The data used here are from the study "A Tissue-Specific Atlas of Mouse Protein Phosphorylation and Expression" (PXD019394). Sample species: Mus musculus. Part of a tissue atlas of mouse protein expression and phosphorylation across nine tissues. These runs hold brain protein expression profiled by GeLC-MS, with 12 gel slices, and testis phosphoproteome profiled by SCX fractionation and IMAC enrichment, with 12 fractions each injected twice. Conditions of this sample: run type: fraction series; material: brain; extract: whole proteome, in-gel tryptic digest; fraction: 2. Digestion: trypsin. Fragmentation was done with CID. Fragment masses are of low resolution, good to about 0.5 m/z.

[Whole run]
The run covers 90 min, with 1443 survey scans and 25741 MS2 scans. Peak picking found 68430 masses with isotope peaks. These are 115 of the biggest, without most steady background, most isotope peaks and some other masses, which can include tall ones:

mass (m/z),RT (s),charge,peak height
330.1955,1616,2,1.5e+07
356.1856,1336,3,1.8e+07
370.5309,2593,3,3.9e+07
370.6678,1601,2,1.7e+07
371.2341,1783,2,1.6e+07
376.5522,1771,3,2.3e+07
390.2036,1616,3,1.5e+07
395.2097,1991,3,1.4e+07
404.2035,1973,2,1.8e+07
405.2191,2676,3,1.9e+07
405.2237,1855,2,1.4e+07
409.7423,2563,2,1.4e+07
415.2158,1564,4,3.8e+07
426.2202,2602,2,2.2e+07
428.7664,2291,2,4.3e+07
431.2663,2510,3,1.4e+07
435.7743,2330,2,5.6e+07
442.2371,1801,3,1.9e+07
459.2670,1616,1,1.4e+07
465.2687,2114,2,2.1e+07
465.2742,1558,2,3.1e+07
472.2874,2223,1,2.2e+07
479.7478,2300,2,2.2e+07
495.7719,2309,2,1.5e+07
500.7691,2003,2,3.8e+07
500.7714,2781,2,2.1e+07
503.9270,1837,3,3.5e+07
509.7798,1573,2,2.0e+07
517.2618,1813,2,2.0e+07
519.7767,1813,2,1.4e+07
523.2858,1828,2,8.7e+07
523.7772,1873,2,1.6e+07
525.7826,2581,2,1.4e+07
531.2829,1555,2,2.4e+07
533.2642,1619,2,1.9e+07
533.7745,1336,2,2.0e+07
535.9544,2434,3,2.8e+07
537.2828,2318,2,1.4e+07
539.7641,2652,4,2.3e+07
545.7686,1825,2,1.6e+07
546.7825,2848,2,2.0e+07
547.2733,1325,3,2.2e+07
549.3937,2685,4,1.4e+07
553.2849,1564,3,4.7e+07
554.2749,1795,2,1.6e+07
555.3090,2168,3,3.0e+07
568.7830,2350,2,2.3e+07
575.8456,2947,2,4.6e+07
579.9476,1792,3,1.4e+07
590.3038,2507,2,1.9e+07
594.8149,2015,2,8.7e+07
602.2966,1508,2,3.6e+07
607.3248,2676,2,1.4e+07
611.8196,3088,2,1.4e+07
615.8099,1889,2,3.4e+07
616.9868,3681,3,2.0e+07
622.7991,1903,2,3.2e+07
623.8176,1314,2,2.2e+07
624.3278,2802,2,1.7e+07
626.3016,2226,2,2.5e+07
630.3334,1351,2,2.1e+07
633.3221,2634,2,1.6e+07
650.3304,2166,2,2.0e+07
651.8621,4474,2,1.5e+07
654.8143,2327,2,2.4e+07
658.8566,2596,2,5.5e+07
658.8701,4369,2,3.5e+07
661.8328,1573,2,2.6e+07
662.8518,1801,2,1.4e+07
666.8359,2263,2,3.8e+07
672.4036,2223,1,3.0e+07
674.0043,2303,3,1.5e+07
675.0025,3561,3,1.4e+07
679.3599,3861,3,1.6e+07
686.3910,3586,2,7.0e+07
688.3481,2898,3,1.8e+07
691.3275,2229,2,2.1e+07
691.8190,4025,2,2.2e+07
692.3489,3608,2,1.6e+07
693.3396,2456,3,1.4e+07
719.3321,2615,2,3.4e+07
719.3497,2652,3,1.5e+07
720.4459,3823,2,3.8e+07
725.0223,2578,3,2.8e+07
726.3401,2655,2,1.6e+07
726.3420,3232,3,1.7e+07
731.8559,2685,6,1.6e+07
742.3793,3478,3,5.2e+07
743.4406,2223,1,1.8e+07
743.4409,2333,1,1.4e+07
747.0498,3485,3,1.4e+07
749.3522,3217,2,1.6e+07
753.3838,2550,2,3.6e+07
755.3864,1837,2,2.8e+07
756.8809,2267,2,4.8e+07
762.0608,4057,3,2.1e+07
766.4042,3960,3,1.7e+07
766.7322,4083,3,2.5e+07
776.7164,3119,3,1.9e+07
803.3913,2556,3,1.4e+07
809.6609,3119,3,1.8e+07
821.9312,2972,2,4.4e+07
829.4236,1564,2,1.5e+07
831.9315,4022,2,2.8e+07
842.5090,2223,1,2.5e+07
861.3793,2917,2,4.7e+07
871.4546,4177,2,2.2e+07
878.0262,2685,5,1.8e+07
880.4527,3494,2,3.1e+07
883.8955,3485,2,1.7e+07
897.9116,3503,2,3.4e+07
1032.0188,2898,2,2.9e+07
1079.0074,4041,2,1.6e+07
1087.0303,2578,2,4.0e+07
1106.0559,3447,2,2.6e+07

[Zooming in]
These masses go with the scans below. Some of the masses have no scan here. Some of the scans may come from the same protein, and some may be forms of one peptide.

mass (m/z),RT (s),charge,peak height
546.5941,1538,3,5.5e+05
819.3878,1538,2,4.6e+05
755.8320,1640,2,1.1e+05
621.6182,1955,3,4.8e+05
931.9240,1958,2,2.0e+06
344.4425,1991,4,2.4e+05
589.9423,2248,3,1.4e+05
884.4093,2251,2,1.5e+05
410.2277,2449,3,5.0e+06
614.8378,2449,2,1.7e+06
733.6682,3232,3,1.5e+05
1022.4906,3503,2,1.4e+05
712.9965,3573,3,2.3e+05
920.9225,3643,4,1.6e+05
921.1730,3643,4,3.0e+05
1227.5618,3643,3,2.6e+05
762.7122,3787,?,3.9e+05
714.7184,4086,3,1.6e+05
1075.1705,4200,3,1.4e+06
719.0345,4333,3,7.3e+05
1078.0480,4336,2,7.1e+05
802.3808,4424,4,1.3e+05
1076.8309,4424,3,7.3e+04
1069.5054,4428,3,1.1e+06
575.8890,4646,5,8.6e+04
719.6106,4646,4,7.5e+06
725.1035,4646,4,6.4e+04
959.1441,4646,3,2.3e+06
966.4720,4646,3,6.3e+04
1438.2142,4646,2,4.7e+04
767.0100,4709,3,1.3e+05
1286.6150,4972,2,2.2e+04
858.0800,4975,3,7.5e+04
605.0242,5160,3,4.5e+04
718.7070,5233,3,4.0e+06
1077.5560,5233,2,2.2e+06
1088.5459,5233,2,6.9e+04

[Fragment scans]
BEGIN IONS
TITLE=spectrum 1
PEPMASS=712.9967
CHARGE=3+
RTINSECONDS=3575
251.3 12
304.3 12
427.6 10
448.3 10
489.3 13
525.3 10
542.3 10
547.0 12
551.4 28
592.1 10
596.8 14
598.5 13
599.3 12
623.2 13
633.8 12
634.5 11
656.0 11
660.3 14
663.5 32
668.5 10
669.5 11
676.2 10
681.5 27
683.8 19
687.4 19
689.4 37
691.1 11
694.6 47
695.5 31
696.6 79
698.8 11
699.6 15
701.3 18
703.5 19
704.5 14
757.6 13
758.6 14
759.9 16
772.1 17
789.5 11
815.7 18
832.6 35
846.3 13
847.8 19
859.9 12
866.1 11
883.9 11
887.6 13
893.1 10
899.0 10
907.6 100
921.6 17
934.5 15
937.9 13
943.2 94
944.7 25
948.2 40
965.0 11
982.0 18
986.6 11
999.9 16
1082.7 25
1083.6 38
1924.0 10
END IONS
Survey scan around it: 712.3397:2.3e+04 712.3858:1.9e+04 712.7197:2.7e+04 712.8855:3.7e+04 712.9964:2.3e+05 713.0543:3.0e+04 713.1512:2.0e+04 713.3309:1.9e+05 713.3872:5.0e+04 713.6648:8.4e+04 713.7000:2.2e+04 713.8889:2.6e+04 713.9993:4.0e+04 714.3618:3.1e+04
Fragment annotation: none made
Putative peptide: none found

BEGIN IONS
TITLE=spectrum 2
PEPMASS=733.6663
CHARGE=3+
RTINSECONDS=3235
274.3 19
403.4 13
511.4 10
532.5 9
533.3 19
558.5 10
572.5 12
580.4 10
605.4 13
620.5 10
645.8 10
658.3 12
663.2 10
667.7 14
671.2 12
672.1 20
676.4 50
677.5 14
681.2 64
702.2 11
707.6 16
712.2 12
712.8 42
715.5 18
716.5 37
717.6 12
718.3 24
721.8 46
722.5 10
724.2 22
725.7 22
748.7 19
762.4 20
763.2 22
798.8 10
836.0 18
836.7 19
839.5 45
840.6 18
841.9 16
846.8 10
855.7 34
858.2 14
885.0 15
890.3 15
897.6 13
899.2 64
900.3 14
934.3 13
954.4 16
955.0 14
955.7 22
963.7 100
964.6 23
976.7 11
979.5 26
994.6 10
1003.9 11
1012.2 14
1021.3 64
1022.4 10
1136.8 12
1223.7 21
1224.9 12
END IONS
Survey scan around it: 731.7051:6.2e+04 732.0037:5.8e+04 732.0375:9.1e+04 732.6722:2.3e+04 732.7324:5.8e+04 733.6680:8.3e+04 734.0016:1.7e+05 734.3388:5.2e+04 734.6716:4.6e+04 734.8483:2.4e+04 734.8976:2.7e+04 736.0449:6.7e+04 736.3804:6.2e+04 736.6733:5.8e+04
Fragment annotation: none made
Putative peptide: unidentified

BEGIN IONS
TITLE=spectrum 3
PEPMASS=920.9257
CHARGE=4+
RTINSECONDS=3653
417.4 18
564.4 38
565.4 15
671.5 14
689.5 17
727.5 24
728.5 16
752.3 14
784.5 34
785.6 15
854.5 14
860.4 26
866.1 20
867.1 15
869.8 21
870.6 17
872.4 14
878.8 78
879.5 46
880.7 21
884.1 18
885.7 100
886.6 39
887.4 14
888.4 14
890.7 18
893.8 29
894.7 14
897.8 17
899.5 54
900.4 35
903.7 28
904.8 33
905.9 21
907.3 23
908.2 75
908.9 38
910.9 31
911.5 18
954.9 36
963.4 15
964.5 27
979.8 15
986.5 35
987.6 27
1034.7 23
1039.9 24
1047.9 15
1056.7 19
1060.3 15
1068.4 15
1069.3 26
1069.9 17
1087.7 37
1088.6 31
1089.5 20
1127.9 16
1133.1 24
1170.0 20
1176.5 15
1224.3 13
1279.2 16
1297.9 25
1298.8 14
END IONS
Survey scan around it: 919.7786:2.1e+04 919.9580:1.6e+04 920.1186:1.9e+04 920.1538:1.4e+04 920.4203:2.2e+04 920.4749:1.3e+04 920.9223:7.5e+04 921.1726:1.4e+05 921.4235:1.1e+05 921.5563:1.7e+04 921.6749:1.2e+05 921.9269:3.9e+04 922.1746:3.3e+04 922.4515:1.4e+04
Fragment annotation:
ion	m/z
y3+ +LER	417.4
y4+ +F	564.4
y5+ +Y	727.5
y6+ +G	784.5
y7+ +N[+0.9840]	899.5
y8+ +S	986.5
y9+ +T	1087.7
y17++	963.4
y18++ +W	1056.7
b6+	689.5
b11++	671.5
b14++ +NNW	878.8
b22++	1297.9
b21-H2O++	1224.3
y4+ isotope	565.4
y7+ isotope	900.4
y8+ isotope	987.6
y9+ isotope	1088.6
Putative peptide: RPYTGNPQYTYNNWSPPVQSNETSN[+0.9840]GYFLER [0.85]
From: Ubiquitin carboxyl-terminal hydrolase 9X (Usp9x, P70398)

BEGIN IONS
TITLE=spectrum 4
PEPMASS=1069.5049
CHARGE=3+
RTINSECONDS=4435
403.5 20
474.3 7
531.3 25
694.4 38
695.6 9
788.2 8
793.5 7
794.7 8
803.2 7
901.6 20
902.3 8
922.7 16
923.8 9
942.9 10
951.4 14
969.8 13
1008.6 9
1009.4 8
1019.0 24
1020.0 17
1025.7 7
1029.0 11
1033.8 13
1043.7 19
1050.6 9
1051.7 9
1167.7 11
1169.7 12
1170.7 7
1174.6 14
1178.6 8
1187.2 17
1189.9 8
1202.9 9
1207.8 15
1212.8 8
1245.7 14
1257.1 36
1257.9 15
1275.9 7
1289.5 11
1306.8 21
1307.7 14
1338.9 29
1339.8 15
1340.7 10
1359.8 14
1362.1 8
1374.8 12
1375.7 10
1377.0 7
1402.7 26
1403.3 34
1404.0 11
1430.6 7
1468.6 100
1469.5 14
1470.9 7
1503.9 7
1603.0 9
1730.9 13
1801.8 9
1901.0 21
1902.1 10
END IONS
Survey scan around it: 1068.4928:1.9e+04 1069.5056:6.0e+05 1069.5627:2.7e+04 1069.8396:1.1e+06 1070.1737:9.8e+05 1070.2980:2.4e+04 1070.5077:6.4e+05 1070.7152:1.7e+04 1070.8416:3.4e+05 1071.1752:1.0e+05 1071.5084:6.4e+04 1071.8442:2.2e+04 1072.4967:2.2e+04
Fragment annotation:
ion	m/z
y4+	474.3
y5+ +G	531.3
y6+ +Y	694.4
y7+ +V	793.5
y8+ +E	922.7
y9+ +Q	1050.6
y10+ +Q	1178.6
y11+ +Q	1306.8
y14++ +QAV	803.2
y21++	1167.7
y23++ +SE	1275.9
b10+	1043.7
b11+ +M	1174.6
b12+ +A	1245.7
b13+ +E	1374.8
b14+ +E	1503.9
b16+ +VQ	1730.9
b17+ +A	1801.8
b17++	901.6
b18+ +V	1901.0
b18++	951.4
b22++	1207.8
b23++ +V	1257.1
b24++ +Y	1338.9
b26++ +GA	1402.7
b27++ +M	1468.6
b10-H2O+	1025.7
y6+ isotope	695.6
y8+ isotope	923.8
y11+ isotope	1307.7
b13+ isotope	1375.7
b18+ isotope	1902.1
Putative peptide: VAEDLESEGLMAEEVQAVQQQEVYGAMPR [0.99]
From: Spectrin alpha chain, non-erythrocytic 1 (Sptan1, P16546)

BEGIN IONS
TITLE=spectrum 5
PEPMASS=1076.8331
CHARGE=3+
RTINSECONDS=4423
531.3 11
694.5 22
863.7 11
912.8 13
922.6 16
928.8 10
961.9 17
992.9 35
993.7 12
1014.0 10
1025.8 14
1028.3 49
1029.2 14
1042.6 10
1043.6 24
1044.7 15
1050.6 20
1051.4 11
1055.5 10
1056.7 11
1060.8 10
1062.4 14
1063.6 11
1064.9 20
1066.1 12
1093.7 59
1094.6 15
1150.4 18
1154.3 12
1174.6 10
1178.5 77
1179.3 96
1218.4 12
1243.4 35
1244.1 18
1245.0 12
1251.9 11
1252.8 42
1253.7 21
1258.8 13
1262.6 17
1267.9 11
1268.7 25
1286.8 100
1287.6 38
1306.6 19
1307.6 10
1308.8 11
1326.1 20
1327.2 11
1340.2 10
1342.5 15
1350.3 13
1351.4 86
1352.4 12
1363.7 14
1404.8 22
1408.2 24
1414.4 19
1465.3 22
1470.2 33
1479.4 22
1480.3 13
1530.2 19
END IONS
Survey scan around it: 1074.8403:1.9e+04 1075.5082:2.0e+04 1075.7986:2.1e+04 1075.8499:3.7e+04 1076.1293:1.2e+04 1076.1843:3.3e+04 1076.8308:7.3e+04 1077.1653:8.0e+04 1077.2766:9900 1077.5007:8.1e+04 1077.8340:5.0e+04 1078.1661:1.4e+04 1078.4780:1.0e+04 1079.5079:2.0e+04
Against scan 4, this peptide measures about 21.98 Da heavier. Recurring here: scan 4's b10+, b11+, y5+, y6+, y8+, y9+ and y11+. Shifted by that mass, divided by the ion's charge: that scan's b17++ to 912.8, b18++ to 961.9, b22++ to 1218.4, b27++ to 1479.4, y23++ to 1286.8.
Fragment annotation:
ion	m/z
y5+	531.3
y6+ +Y	694.5
y8+ +EV	922.6
y9+ +Q	1050.6
y11+ +QQ	1306.6
y17++	992.9
y18++ +A	1028.3
y19++ +M	1093.7
y20++ +L	1150.4
y22++ +EG	1243.4
y23++ +S	1286.8
y24++ +E	1351.4
y26++ +DL	1465.3
b10+	1043.6
b11+ +M	1174.6
b17++	912.8
b18++ +V	961.9
b21++ +QQQ	1154.3
b22++ +E	1218.4
b27++	1479.4
b26-H2O++	1404.8
b27-H2O++	1470.2
y10+ or y21++	1178.5
b10+ isotope	1044.7
y9+ isotope	1051.4
y11+ isotope	1307.6
Putative peptide: VAEDLESEGLMAEEVQAVQQQEVYGAMPR and a sodium ion in place of a proton (+21.982 Da), position not fixed by the fragments [0.90]
From: Spectrin alpha chain, non-erythrocytic 1 (Sptan1, P16546)

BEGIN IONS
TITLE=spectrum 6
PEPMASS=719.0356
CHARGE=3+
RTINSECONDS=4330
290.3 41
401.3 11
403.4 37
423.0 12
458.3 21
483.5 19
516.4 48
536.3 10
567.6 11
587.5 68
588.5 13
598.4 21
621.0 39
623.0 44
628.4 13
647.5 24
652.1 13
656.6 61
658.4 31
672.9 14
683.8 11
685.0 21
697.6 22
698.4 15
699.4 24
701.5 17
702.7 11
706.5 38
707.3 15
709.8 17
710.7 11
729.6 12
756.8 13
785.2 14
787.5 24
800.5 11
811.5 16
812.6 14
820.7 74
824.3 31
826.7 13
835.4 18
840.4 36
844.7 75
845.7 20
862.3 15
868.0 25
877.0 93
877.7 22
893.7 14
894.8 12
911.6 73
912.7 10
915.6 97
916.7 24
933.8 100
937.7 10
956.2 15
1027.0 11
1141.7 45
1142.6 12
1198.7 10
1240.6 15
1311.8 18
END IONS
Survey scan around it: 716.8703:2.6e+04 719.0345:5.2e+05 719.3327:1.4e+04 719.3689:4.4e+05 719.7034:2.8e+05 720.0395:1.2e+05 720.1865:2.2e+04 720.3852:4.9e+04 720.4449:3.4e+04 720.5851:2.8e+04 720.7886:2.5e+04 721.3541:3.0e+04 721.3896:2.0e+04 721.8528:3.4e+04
Fragment annotation:
ion	m/z
y2+ +DR	290.3
y3+ +L	403.4
y4+ +L	516.4
y5+ +A	587.5
y7+ +AE	787.5
y8+ +G	844.7
y8++	423.0
y9+ +A	915.6
y9++	458.3
y12++ +N[+0.9840]DV	623.0
y13++ +A	658.4
b5+	483.5
b6+ +D	598.4
b8+ +EL	840.4
b9+ +A	911.6
b11+ +N[+0.9840]D	1141.7
b12+ +V	1240.6
b12++	621.0
b13+ +A	1311.8
b13++	656.6
b14++ +G	685.0
b16++ +AE	785.2
b17++ +A	820.7
b18++ +L	877.0
b19++ +L	933.8
b9-H2O+	893.7
b13-H2O++	647.5
b17-H2O++	811.5
b18-H2O++	868.0
y5+ isotope	588.5
y8+ isotope	845.7
b9+ isotope	912.7
y9+ isotope	916.7
b11+ isotope	1142.6
Putative peptide: ALINADELAN[+0.9840]DVAGAEALLDR [0.95]
From: Spectrin alpha chain, non-erythrocytic 1 (Sptan1, P16546)

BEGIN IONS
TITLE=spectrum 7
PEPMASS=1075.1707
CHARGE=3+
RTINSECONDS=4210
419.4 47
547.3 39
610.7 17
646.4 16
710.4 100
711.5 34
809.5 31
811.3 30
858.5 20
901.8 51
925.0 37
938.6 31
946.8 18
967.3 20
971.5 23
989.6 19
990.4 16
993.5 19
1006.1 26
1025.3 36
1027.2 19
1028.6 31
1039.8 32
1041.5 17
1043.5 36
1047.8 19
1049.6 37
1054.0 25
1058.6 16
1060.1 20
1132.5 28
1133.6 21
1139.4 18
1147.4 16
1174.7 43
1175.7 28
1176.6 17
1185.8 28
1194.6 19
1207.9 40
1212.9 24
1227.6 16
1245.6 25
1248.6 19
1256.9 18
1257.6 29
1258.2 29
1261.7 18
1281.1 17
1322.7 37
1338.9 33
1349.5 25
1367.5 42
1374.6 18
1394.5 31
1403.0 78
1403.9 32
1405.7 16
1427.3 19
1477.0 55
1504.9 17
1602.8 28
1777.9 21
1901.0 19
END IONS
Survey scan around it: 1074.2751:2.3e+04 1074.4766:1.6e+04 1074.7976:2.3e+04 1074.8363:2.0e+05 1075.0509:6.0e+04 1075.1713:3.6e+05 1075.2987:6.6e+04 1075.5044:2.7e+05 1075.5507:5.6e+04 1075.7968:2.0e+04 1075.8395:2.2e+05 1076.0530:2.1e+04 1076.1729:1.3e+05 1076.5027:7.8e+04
Fragment annotation:
ion	m/z
y3+ +M[+15.9949]PR	419.4
y5+ +GA	547.3
y6+ +Y	710.4
y7+ +V	809.5
y8+ +E	938.6
y10+ +QQ	1194.6
y11+ +Q	1322.7
y14++ +QAV	811.3
y16++ +EV	925.0
y17++ +E	989.6
y18++ +A	1025.3
y20++ +LM	1147.4
b10+	1043.5
b11+ +M	1174.7
b12+ +A	1245.6
b13+ +E	1374.6
b15+ +EV	1602.8
b17++ +QA	901.8
b18+ +V	1901.0
b22++	1207.9
b23++ +V	1257.6
b24++ +Y	1338.9
b25++ +G	1367.5
b26++ +A	1403.0
b12-H2O+	1227.6
b19-H2O++	1006.1
y6+ isotope	711.5
Putative peptide: VAEDLESEGLMAEEVQAVQQQEVYGAM[+15.9949]PR with an M+1 precursor [0.80]; alternatively VAEDLESEGLMAEEVQ[+0.9840]AVQQQEVYGAM[+15.9949]PR [0.10]
Either deamidation, or the instrument picked a heavier isotope.
From: Spectrin alpha chain, non-erythrocytic 1 (Sptan1, P16546)

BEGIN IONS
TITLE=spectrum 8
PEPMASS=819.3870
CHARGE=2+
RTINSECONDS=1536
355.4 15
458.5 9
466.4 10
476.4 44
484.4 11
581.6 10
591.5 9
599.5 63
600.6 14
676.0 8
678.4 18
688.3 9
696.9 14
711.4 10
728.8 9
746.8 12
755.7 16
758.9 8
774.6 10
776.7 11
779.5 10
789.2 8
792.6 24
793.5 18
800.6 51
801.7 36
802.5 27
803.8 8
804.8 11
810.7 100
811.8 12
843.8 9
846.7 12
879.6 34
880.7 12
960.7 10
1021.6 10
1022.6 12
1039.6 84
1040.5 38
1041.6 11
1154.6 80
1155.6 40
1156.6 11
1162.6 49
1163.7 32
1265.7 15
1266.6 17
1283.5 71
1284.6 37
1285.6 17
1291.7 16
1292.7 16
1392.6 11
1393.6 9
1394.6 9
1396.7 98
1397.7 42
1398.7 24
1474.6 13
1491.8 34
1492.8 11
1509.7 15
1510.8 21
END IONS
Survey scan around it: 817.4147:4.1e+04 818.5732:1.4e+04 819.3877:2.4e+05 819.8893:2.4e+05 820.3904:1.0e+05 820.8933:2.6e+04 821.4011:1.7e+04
Fragment annotation:
ion	m/z
y4+	476.4
y5+ +D	591.5
y6+ +S	678.4
y7+ +N	792.6
y8+ +S	879.6
y9+ +C[+57.0215]	1039.6
y10+ +D	1154.6
y11+ +E	1283.5
y12+ +I	1396.7
y13+ +I	1509.7
y13++	755.7
b3+ +KII	355.4
b4+ +E	484.4
b5+ +D	599.5
b8+ +C[+57.0215]SN	960.7
b10+ +SD	1162.6
b11+ +E	1291.7
b12+ +T	1392.6
b12++	696.9
b13+ +V	1491.8
y4-H2O+	458.5
y11-NH3+	1266.6
b4-H2O+	466.4
p-H2O++	810.7
b5+ isotope	600.6
y8+ isotope	880.7
y9+ isotope	1040.5
y10+ isotope	1155.6
b10+ isotope	1163.7
y11+ isotope	1284.6
b12+ isotope	1393.6
y12+ isotope	1397.7
Putative peptide: KIIEDC[+57.0215]SNSDETVK [0.99]
From: Ubiquitin carboxyl-terminal hydrolase 9X (Usp9x, P70398)

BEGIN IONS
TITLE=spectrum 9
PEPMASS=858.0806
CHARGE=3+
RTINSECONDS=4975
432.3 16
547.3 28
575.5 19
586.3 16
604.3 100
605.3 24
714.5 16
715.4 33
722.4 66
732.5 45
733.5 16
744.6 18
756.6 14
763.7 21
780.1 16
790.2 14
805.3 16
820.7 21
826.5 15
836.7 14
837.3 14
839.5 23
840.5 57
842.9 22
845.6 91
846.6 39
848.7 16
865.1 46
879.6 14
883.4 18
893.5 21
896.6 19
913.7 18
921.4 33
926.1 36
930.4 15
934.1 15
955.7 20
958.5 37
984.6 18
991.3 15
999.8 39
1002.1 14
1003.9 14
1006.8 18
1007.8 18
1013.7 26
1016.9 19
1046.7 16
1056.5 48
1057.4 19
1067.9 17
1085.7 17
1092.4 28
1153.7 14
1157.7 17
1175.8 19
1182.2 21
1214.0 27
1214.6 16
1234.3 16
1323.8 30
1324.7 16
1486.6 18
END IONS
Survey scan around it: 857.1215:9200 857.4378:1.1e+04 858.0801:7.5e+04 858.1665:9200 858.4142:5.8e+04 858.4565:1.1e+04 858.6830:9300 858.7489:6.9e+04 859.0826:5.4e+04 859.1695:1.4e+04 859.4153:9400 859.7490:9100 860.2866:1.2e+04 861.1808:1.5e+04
Fragment annotation:
ion	m/z
y4+	432.3
y5+ +N[+0.9840]	547.3
y6+ +G	604.3
y7+ +Q	732.5
y8+ +L	845.6
y9+ +I	958.5
y17++	926.1
y18++ +F	999.8
b5+	575.5
b6+ +F	722.4
b8+ +SS	896.6
b9+ +C[+57.0215]	1056.5
b10+ +P	1153.7
b12+ +VA	1323.8
b13+ +Y	1486.6
b16++ +QIL	921.4
b18++ +QG	1013.7
b22++	1214.0
y7-NH3+	715.4
y6+ isotope	605.3
y7+ isotope	733.5
y8+ isotope	846.6
b9+ isotope	1057.4
b12+ isotope	1324.7
Putative peptide: C[+57.0215]MVALFSSC[+57.0215]PVAYQILQGN[+0.9840]GDLK [0.95]
From: Ubiquitin carboxyl-terminal hydrolase 9X (Usp9x, P70398)

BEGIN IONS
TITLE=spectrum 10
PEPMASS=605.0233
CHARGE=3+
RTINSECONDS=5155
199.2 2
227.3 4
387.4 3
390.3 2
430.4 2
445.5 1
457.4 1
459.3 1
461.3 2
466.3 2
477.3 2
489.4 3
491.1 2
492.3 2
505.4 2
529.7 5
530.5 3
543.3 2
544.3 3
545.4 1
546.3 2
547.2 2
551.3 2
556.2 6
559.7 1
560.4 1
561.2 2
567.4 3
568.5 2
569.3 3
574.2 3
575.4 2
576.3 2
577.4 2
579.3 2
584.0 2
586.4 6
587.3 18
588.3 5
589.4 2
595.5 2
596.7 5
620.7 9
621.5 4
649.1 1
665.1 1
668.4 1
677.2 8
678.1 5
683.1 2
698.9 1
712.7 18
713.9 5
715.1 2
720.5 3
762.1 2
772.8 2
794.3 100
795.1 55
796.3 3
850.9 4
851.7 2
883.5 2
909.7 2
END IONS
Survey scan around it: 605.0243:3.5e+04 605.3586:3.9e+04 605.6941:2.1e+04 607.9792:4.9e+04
Fragment annotation:
ion	m/z
y11++	620.7
y12++ +L	677.2
y13++ +A	712.7
y14++ +Y	794.3
b2+ +LL	227.3
b3+ +Y	390.3
a2+	199.2
Putative peptide: LLYALEIIEALGKPNR [0.90]
From: Ubiquitin carboxyl-terminal hydrolase 34 (Usp34, Q6ZQ93)

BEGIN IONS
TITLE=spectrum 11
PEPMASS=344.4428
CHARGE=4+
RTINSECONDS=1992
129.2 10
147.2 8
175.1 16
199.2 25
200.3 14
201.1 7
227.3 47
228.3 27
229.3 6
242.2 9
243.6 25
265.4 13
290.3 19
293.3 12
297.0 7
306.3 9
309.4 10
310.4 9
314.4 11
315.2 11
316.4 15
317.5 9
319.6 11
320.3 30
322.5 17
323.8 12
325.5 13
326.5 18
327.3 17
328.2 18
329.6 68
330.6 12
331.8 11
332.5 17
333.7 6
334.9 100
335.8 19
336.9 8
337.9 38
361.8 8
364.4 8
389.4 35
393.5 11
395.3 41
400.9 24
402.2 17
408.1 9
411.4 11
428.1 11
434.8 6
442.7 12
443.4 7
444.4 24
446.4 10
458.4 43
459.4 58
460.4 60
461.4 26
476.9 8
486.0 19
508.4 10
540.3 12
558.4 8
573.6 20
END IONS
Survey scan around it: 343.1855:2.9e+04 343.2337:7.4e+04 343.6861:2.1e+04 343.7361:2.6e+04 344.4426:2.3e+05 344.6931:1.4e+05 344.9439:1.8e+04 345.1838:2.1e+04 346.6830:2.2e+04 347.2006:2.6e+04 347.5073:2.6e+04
Fragment annotation:
ion	m/z
y1+ +K	147.2
y3+ +EI	389.4
y4+ +A	460.4
y7++ +VED	402.2
b7++	400.9
b8++ +D	458.4
b9+++ or b3+	329.6
y4+ isotope	461.4
Putative peptide: KVTRSVEDAEIK [0.90]
From: Testis-specific serine kinase substrate (Tsks, O54887)

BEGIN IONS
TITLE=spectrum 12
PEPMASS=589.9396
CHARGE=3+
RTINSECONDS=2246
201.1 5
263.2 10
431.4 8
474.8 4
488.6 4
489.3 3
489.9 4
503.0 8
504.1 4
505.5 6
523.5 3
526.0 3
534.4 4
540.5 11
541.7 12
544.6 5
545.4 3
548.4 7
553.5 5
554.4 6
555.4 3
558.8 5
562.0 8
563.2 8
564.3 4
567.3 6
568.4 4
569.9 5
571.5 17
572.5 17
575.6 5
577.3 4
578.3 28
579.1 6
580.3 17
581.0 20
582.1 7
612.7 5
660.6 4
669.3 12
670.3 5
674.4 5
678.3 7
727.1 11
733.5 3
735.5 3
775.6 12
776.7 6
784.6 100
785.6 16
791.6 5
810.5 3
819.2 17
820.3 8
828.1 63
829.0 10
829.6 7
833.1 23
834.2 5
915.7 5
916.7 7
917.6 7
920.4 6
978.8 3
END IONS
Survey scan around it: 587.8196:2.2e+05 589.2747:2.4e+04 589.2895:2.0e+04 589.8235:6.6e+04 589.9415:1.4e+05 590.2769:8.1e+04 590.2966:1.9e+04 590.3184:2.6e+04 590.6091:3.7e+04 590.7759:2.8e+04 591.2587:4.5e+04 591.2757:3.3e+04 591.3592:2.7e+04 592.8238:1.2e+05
Fragment annotation:
ion	m/z
y9++	562.0
y12++ +DNT	727.1
y13++ +D	784.6
y14++ +S	828.1
b2+ +LS	201.1
y13-H2O++	775.6
y11++ or b12++	669.3
Putative peptide: LSDDNTIGQEEIQQR with a sodium ion in place of a proton (+21.982 Da) (unlocalised) [0.90]
From: Spectrin alpha chain, non-erythrocytic 1 (Sptan1, P16546)

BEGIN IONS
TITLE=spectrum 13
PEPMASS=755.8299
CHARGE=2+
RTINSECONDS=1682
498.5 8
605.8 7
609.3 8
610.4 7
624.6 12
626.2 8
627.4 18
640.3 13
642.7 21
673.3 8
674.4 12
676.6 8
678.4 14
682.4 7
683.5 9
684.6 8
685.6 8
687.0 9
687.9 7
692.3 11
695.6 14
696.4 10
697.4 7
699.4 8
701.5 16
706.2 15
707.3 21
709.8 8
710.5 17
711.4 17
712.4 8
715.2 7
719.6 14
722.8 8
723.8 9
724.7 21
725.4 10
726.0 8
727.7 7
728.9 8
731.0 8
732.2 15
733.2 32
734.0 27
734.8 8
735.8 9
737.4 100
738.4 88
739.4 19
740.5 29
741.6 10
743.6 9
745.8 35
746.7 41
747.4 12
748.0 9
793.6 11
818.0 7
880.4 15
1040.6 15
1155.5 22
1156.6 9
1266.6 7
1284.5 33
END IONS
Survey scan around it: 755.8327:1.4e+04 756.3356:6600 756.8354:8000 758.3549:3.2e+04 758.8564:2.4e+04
Fragment annotation:
ion	m/z
y6+	678.4
y7+ +N[+0.9840]	793.6
y8+ +S	880.4
y9+ +C[+57.0215]	1040.6
y10+ +D	1155.5
y11+ +E	1284.5
y12++ +I	699.4
y11-H2O+	1266.6
p-H2O++	746.7
y10+ isotope	1156.6
Putative peptide: IIEDC[+57.0215]SN[+0.9840]SDETVK [0.90]
From: Ubiquitin carboxyl-terminal hydrolase 9X (Usp9x, P70398)

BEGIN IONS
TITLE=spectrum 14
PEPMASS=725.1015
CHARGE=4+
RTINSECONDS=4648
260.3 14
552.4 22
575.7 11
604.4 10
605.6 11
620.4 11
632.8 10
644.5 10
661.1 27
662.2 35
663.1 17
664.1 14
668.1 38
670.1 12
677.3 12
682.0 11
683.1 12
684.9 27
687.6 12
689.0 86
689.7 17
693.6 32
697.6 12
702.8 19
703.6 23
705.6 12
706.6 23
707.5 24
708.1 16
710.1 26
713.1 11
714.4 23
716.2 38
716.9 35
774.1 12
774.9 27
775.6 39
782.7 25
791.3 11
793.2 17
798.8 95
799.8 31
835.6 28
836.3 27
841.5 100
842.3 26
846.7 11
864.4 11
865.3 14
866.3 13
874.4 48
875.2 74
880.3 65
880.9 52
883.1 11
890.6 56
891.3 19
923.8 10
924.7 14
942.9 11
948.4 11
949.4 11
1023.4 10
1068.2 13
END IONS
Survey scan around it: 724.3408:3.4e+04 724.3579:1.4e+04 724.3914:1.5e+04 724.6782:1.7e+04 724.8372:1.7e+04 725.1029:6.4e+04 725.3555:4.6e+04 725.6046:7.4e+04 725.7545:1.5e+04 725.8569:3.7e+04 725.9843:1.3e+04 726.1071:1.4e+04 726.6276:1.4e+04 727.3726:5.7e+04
Fragment annotation:
ion	m/z
y2+ +IK	260.3
y6+	644.5
y12++	662.2
y14++ +QL	782.7
y15++ +Q	846.7
y16++ +G	875.2
y22+++	841.5
b8+	874.4
b16++ or b24+++	880.3
Putative peptide: AGTFQAFEQFGQQLLAHGHYASPEIK with a sodium ion in place of a proton (+21.982 Da); the site is not settled [0.90]
From: Spectrin alpha chain, non-erythrocytic 1 (Sptan1, P16546)

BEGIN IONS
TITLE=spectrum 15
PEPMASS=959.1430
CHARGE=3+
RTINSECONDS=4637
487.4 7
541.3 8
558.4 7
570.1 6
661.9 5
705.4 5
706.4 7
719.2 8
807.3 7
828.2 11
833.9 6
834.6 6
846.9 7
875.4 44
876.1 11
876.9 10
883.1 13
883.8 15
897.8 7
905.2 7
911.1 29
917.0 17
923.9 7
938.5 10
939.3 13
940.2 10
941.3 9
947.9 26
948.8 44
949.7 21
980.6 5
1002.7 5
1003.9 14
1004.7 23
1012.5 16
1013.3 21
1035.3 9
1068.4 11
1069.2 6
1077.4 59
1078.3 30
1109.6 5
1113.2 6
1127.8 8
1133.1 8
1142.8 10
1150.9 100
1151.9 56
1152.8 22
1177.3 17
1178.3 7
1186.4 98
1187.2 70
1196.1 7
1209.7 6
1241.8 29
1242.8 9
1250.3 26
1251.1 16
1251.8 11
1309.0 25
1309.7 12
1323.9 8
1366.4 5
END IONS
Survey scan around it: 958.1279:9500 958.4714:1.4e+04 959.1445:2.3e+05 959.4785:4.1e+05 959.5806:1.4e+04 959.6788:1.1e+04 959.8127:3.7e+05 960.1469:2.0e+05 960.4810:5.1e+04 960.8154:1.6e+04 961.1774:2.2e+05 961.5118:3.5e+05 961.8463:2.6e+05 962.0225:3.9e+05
Fragment annotation:
ion	m/z
y7+	807.3
y11+	1209.7
y12++ +L	661.9
y16++	875.4
y17++ +F	948.8
y18++ +Q	1012.5
y19++ +E	1077.4
y20++ +F	1150.9
y21++ +A	1186.4
y22++ +Q	1250.3
y23++ +F	1323.9
y23+++	883.1
b9+	980.6
b19++	1035.3
b24++	1309.0
y21-H2O++	1177.3
b5-H2O+	487.4
b6-H2O+	558.4
b7-H2O+	705.4
b7-NH3+	706.4
b10-H2O+	1109.6
Putative peptide: AGTFQAFEQFGQQLLAHGHYASPEIK [0.99]
From: Spectrin alpha chain, non-erythrocytic 1 (Sptan1, P16546)

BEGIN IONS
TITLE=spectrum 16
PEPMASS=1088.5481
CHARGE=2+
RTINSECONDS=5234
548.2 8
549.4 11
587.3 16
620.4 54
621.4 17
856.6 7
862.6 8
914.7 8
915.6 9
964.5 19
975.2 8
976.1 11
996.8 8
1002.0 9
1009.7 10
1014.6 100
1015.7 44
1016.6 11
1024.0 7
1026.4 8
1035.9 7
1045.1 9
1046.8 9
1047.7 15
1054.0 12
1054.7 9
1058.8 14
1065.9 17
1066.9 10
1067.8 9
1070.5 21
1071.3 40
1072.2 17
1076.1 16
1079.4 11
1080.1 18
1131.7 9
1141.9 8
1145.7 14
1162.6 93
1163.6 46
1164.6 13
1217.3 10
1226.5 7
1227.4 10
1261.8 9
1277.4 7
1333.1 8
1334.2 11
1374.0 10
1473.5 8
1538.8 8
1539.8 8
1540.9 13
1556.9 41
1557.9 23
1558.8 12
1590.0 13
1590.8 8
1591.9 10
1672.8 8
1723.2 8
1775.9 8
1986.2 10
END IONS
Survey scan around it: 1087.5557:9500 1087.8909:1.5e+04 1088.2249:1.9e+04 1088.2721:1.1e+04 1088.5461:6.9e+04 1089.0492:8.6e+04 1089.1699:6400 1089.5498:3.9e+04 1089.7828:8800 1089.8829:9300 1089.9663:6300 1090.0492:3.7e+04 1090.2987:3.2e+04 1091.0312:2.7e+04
Fragment annotation:
ion	m/z
y5+	587.3
y9+	915.6
y10+ +V	1014.6
y15+	1556.9
b6+	620.4
b8+ +EL	862.6
b10+ +AN	1047.7
b11+ +D	1162.6
b12+ +V	1261.8
y12-NH3+	1226.5
y15-H2O+	1538.8
y15-NH3+	1539.8
b11-NH3+	1145.7
p-H2O++	1079.4
b6+ isotope	621.4
y10+ isotope	1015.7
b11+ isotope	1163.6
y15+ isotope	1557.9
Putative peptide: ALINADELANDVAGAEALLDR plus a sodium ion in place of a proton (+21.982 Da), site not determined [0.40]
From: Spectrin alpha chain, non-erythrocytic 1 (Sptan1, P16546), if the peptide is right

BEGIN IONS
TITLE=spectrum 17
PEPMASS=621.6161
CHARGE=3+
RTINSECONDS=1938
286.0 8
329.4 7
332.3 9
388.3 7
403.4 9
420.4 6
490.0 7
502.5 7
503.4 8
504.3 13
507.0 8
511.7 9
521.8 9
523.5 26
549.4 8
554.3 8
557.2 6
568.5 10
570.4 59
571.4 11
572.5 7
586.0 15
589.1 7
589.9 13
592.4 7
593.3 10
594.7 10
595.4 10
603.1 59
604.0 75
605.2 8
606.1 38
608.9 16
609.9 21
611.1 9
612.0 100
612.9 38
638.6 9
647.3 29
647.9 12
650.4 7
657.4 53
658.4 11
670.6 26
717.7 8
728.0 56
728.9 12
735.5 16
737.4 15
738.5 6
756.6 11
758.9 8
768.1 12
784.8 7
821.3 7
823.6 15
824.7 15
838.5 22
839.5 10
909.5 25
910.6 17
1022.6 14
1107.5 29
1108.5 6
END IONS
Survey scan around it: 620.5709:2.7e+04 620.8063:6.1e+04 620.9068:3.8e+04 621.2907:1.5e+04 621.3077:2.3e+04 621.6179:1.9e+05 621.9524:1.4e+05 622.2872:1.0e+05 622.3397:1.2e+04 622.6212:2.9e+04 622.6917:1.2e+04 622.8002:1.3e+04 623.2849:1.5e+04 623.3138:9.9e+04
Fragment annotation:
ion	m/z
y5+	570.4
y6+ +S	657.4
y7+ +V	756.6
y14++	768.1
b9++	490.0
b10+ +E	1107.5
b10++	554.3
b11++ +V	604.0
b12++ +S	647.3
y14-H2O++	758.9
b14-H2O++ or b6+	735.5
y5+ isotope	571.4
y6+ isotope	658.4
b10+ isotope	1108.5
Putative peptide: AQENYEGGEEVSPPQTK [0.90]
From: Ubiquitin carboxyl-terminal hydrolase 9X (Usp9x, P70398)

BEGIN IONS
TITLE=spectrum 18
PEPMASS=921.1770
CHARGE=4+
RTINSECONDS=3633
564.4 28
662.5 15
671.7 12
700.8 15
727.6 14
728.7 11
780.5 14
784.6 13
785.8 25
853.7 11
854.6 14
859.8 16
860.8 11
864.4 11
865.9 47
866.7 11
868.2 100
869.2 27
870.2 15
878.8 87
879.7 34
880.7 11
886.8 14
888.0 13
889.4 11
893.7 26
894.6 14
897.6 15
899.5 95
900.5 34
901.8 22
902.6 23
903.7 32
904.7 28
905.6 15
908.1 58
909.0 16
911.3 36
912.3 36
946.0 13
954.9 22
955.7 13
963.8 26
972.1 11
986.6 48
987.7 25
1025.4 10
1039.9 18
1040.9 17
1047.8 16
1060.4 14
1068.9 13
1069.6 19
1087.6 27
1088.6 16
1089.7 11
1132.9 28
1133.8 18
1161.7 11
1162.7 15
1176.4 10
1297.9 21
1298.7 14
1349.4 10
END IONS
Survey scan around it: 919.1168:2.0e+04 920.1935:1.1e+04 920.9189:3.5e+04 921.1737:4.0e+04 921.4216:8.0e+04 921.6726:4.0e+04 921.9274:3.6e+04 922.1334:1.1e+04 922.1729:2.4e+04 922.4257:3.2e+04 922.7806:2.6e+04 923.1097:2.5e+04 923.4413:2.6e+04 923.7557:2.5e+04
Fragment annotation:
ion	m/z
y4+	564.4
y5+ +Y	727.6
y6+ +G	784.6
y7+ +N[+0.9840]	899.5
y8+ +S	986.6
y9+ +T	1087.6
y17++	963.8
b14++	878.8
b18++	1068.9
b19++ +Q	1132.9
b20++ +S	1176.4
b22++ +NE	1297.9
b10-NH3+ or y20-H2O++	1161.7
y7+ isotope	900.5
y8+ isotope	987.7
y9+ isotope	1088.6
Putative peptide: RPYTGNPQYTYNNWSPPVQSNETSN[+0.9840]GYFLER with an M+1 precursor [0.70]
From: Ubiquitin carboxyl-terminal hydrolase 9X (Usp9x, P70398), if the peptide is right

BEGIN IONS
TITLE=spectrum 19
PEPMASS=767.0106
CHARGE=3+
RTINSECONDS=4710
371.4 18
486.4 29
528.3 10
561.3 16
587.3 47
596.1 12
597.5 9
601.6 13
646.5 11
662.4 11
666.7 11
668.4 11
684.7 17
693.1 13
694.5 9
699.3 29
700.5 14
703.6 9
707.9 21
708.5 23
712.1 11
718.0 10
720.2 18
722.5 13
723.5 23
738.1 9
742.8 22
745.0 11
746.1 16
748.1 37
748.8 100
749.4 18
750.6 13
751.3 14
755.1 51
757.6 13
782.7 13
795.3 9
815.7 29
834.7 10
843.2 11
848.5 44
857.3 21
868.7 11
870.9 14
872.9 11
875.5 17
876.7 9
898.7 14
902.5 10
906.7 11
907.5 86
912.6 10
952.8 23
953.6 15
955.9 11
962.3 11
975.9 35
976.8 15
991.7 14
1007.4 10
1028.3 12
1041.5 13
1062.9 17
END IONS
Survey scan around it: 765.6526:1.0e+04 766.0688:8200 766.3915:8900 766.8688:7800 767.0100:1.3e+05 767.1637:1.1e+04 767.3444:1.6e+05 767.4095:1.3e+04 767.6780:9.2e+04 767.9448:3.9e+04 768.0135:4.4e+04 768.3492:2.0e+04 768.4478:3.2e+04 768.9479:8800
Fragment annotation:
ion	m/z
y3+ +PVR	371.4
y4+ +D	486.4
y5+ +T	587.3
y7+ +DL	815.7
y12++	694.5
y16++	962.3
b8+	912.6
b9+ +E	1041.5
b15++	857.3
b16++ +T	907.5
b6-H2O+	561.3
Putative peptide: ASAFN[+0.9840]SWFENAEEDLTDPVR [0.70]; alternatively ASAFNSWFEN[+0.9840]AEEDLTDPVR [0.10]
Same sequence; the site is what is uncertain.
From: Spectrin alpha chain, non-erythrocytic 1 (Sptan1, P16546), if the peptide is right

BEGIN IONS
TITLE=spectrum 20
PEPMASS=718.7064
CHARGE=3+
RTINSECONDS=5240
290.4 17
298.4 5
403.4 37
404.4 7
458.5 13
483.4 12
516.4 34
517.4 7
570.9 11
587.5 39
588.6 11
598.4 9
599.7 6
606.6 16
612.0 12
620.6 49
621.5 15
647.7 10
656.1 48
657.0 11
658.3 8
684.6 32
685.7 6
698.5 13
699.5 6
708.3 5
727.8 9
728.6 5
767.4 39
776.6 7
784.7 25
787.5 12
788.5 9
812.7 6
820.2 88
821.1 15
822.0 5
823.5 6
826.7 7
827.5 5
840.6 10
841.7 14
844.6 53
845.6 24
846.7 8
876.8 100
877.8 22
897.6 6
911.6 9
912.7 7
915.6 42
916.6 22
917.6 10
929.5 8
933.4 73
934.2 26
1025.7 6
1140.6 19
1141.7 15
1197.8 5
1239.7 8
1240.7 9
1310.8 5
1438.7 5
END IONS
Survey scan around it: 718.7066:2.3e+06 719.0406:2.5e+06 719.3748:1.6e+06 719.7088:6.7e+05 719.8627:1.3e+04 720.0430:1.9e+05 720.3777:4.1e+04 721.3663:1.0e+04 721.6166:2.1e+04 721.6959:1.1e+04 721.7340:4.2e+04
Against scan 6, the neutral mass is about 0.99 Da lighter. Recurring here: scan 6's y2+, y3+, y4+, y5+, y7+, y8+, y9+ and y9++.
Fragment annotation:
ion	m/z
y2+ +DR	290.4
y3+ +L	403.4
y4+ +L	516.4
y5+ +A	587.5
y7+ +AE	787.5
y8+ +G	844.6
y9+ +A	915.6
y9++	458.5
b3+ +ALI	298.4
b5+ +NA	483.4
b6+ +D	598.4
b8+ +EL	840.6
b9+ +A	911.6
b10+ +N	1025.7
b11+ +D	1140.6
b11++	570.9
b12+ +V	1239.7
b12++	620.6
b13+ +A	1310.8
b13++	656.1
b14++ +G	684.6
b15+ +A	1438.7
b16++ +E	784.7
b17++ +A	820.2
b18++ +L	876.8
b19++ +L	933.4
y6-H2O+	698.5
y9-H2O+	897.6
b8-NH3+	823.5
y3+ isotope	404.4
y4+ isotope	517.4
y5+ isotope	588.6
y6-H2O+ isotope	699.5
y8+ isotope	845.6
b9+ isotope	912.7
y9+ isotope	916.6
b11+ isotope	1141.7
Putative peptide: ALINADELANDVAGAEALLDR [0.99]
From: Spectrin alpha chain, non-erythrocytic 1 (Sptan1, P16546)

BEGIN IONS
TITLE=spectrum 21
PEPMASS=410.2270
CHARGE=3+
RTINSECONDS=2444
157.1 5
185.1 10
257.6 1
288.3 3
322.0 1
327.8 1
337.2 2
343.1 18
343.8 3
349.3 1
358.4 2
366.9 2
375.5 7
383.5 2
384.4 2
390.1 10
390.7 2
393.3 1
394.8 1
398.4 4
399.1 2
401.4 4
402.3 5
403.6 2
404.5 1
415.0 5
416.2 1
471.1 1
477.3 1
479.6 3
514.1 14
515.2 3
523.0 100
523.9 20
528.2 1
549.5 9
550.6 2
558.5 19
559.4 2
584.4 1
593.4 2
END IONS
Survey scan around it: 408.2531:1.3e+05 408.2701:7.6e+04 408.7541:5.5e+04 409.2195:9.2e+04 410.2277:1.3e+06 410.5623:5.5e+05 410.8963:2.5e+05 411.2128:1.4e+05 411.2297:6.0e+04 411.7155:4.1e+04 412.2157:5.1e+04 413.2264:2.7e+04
Fragment annotation:
ion	m/z
y2+ +LR	288.3
b7++	343.1
y1-H2O+	157.1
Putative peptide: QASLDGLQQLR [0.90]
From: TBC1 domain family member 25 (Tbc1d25, A1A5B6)

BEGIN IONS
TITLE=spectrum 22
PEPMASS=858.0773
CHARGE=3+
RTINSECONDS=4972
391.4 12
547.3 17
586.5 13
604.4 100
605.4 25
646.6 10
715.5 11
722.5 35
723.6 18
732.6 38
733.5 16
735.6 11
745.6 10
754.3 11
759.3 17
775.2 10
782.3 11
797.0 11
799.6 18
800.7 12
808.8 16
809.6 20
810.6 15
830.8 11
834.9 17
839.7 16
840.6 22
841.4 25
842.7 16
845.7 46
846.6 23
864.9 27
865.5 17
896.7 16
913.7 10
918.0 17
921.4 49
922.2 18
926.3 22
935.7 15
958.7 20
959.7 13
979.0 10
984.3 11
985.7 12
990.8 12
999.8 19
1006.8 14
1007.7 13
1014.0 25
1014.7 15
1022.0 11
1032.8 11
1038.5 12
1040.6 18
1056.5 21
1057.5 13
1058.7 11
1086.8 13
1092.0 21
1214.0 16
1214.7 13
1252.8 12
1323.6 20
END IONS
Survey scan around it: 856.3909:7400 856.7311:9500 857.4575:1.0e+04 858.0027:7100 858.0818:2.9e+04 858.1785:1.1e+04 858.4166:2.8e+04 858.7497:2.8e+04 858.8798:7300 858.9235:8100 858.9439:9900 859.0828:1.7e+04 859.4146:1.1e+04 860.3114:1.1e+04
The same precursor as scan 9 and at about the same time. The peaks in common include scan 9's b22++, y5+, y6+, y7+, y8+, y9+, y17++ and y18++.
Fragment annotation:
ion	m/z
y5+	547.3
y6+ +G	604.4
y7+ +Q	732.6
y8+ +L	845.7
y9+ +I	958.7
y10+ +Q	1086.8
y14++	759.3
y17++ +SSC[+57.0215]	926.3
y18++ +F	999.8
y20++ +AL	1092.0
b3+ +C[+57.0215]MV	391.4
b6+ +ALF	722.5
b7+ +S	809.6
b8+ +S	896.7
b11+ +C[+57.0215]PV	1252.8
b12+ +A	1323.6
b18++	1014.0
b22++	1214.0
y7-NH3+	715.5
b9-H2O+	1038.5
y19++ or b9+	1056.5
y6+ isotope	605.4
b6+ isotope	723.6
y7+ isotope	733.5
y8+ isotope	846.6
y9+ isotope	959.7
Putative peptide: C[+57.0215]MVALFSSC[+57.0215]PVAYQILQGN[+0.9840]GDLK [0.90]
From: Ubiquitin carboxyl-terminal hydrolase 9X (Usp9x, P70398)

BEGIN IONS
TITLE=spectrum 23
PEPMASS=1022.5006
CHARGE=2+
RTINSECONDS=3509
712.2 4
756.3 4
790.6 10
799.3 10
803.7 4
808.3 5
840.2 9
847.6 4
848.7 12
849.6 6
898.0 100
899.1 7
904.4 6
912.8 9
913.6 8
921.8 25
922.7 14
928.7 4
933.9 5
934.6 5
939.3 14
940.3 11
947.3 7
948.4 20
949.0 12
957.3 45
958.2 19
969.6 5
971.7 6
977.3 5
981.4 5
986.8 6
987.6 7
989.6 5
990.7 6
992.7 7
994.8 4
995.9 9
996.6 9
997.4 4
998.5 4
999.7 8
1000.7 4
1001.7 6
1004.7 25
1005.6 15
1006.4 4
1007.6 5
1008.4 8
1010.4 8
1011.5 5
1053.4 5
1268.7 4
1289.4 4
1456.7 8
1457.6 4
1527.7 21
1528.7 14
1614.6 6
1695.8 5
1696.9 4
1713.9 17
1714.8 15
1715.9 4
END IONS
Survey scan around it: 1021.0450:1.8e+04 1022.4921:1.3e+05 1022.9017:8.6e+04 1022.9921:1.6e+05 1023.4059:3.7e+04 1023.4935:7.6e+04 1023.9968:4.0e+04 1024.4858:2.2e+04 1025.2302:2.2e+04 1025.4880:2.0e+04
Fragment annotation:
ion	m/z
y10+	1010.4
b13+	1456.7
b14+ +A	1527.7
b15+ +S	1614.6
b16+ +V	1713.9
b17++ +Q	921.8
b18++ +A	957.3
b16-H2O+	1695.8
y10+ isotope	1011.5
b13+ isotope	1457.6
b14+ isotope	1528.7
b16-H2O+ isotope	1696.9
b16+ isotope	1714.8
Putative peptide: NQALNTDNYGHDLASVQAL [0.40]
From: Spectrin alpha chain, non-erythrocytic 1 (Sptan1, P16546), if the peptide is right

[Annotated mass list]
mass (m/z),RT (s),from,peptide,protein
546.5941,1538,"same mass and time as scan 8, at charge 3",KIIEDC[+57.0215]SNSDETVK,Usp9x
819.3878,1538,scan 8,KIIEDC[+57.0215]SNSDETVK,Usp9x
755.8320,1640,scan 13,IIEDC[+57.0215]SN[+0.9840]SDETVK,Usp9x
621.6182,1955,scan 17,AQENYEGGEEVSPPQTK,Usp9x
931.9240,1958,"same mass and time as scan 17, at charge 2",AQENYEGGEEVSPPQTK,Usp9x
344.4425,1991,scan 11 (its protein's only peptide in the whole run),KVTRSVEDAEIK,Tsks (rests on one peptide)
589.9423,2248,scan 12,"LSDDNTIGQEEIQQR, carrying a sodium ion in place of a proton (+21.982 Da) at an undetermined site",Sptan1
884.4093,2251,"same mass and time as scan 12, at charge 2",LSDDNTIGQEEIQQR + a sodium ion in place of a proton (+21.982 Da) (site open),Sptan1
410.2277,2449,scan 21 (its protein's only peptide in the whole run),QASLDGLQQLR,Tbc1d25 (rests on one peptide)
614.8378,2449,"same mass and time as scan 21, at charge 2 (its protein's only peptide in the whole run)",QASLDGLQQLR,Tbc1d25 (rests on one peptide)
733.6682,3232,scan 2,unknown,-
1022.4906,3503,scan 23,NQALNTDNYGHDLASVQAL (only a guess),"Sptan1, if the peptide is right"
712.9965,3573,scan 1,unknown,-
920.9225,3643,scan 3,RPYTGNPQYTYNNWSPPVQSNETSN[+0.9840]GYFLER,Usp9x
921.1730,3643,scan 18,RPYTGNPQYTYNNWSPPVQSNETSN[+0.9840]GYFLER with an M+1 precursor (uncertain),"Usp9x, if the peptide is right"
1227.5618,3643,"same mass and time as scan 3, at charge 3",RPYTGNPQYTYNNWSPPVQSNETSN[+0.9840]GYFLER,Usp9x
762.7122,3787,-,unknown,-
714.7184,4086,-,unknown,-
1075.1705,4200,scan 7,VAEDLESEGLMAEEVQAVQQQEVYGAM[+15.9949]PR with an M+1 precursor (uncertain),Sptan1
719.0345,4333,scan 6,ALINADELAN[+0.9840]DVAGAEALLDR,Sptan1
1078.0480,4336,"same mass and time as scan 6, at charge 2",ALINADELAN[+0.9840]DVAGAEALLDR,Sptan1
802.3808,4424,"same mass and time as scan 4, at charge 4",VAEDLESEGLMAEEVQAVQQQEVYGAMPR,Sptan1
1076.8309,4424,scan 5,VAEDLESEGLMAEEVQAVQQQEVYGAMPR with a sodium ion in place of a proton (+21.982 Da); the site is not settled,Sptan1
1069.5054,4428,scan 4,VAEDLESEGLMAEEVQAVQQQEVYGAMPR,Sptan1
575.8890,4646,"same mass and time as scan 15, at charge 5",AGTFQAFEQFGQQLLAHGHYASPEIK,Sptan1
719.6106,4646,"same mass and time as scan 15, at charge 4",AGTFQAFEQFGQQLLAHGHYASPEIK,Sptan1
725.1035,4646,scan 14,"AGTFQAFEQFGQQLLAHGHYASPEIK, carrying a sodium ion in place of a proton (+21.982 Da) at an undetermined site",Sptan1
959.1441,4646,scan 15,AGTFQAFEQFGQQLLAHGHYASPEIK,Sptan1
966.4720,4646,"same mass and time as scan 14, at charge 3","AGTFQAFEQFGQQLLAHGHYASPEIK, carrying a sodium ion in place of a proton (+21.982 Da) at an undetermined site",Sptan1
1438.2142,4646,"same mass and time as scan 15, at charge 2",AGTFQAFEQFGQQLLAHGHYASPEIK,Sptan1
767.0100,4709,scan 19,ASAFN[+0.9840]SWFENAEEDLTDPVR (uncertain),"Sptan1, if the peptide is right"
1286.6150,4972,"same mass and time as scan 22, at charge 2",C[+57.0215]MVALFSSC[+57.0215]PVAYQILQGN[+0.9840]GDLK,Usp9x
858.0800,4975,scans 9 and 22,C[+57.0215]MVALFSSC[+57.0215]PVAYQILQGN[+0.9840]GDLK,Usp9x
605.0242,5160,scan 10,LLYALEIIEALGKPNR,Usp34
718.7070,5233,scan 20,ALINADELANDVAGAEALLDR,Sptan1
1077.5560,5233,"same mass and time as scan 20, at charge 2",ALINADELANDVAGAEALLDR,Sptan1
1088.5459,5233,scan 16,ALINADELANDVAGAEALLDR with a sodium ion in place of a proton (+21.982 Da) (unlocalised) (only a guess),"Sptan1, if the peptide is right"

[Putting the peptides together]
- Scans 3, 8, 9, 13, 17 and 22: 5 peptides of Ubiquitin carboxyl-terminal hydrolase 9X (Usp9x, P70398). These scans cover residues 2288-2301, 2390-2412, 2429-2459 and 2536-2552 of its 2559 residues. Scan 18 may belong here too.
- Scans 4, 5, 6, 7, 12, 14, 15 and 20: 4 peptides of Spectrin alpha chain, non-erythrocytic 1 (Sptan1, P16546). These scans cover residues 382-402, 1153-1181, 1392-1417 and 1830-1844 of its 2472 residues. Scans 16, 19 and 23 may belong here too.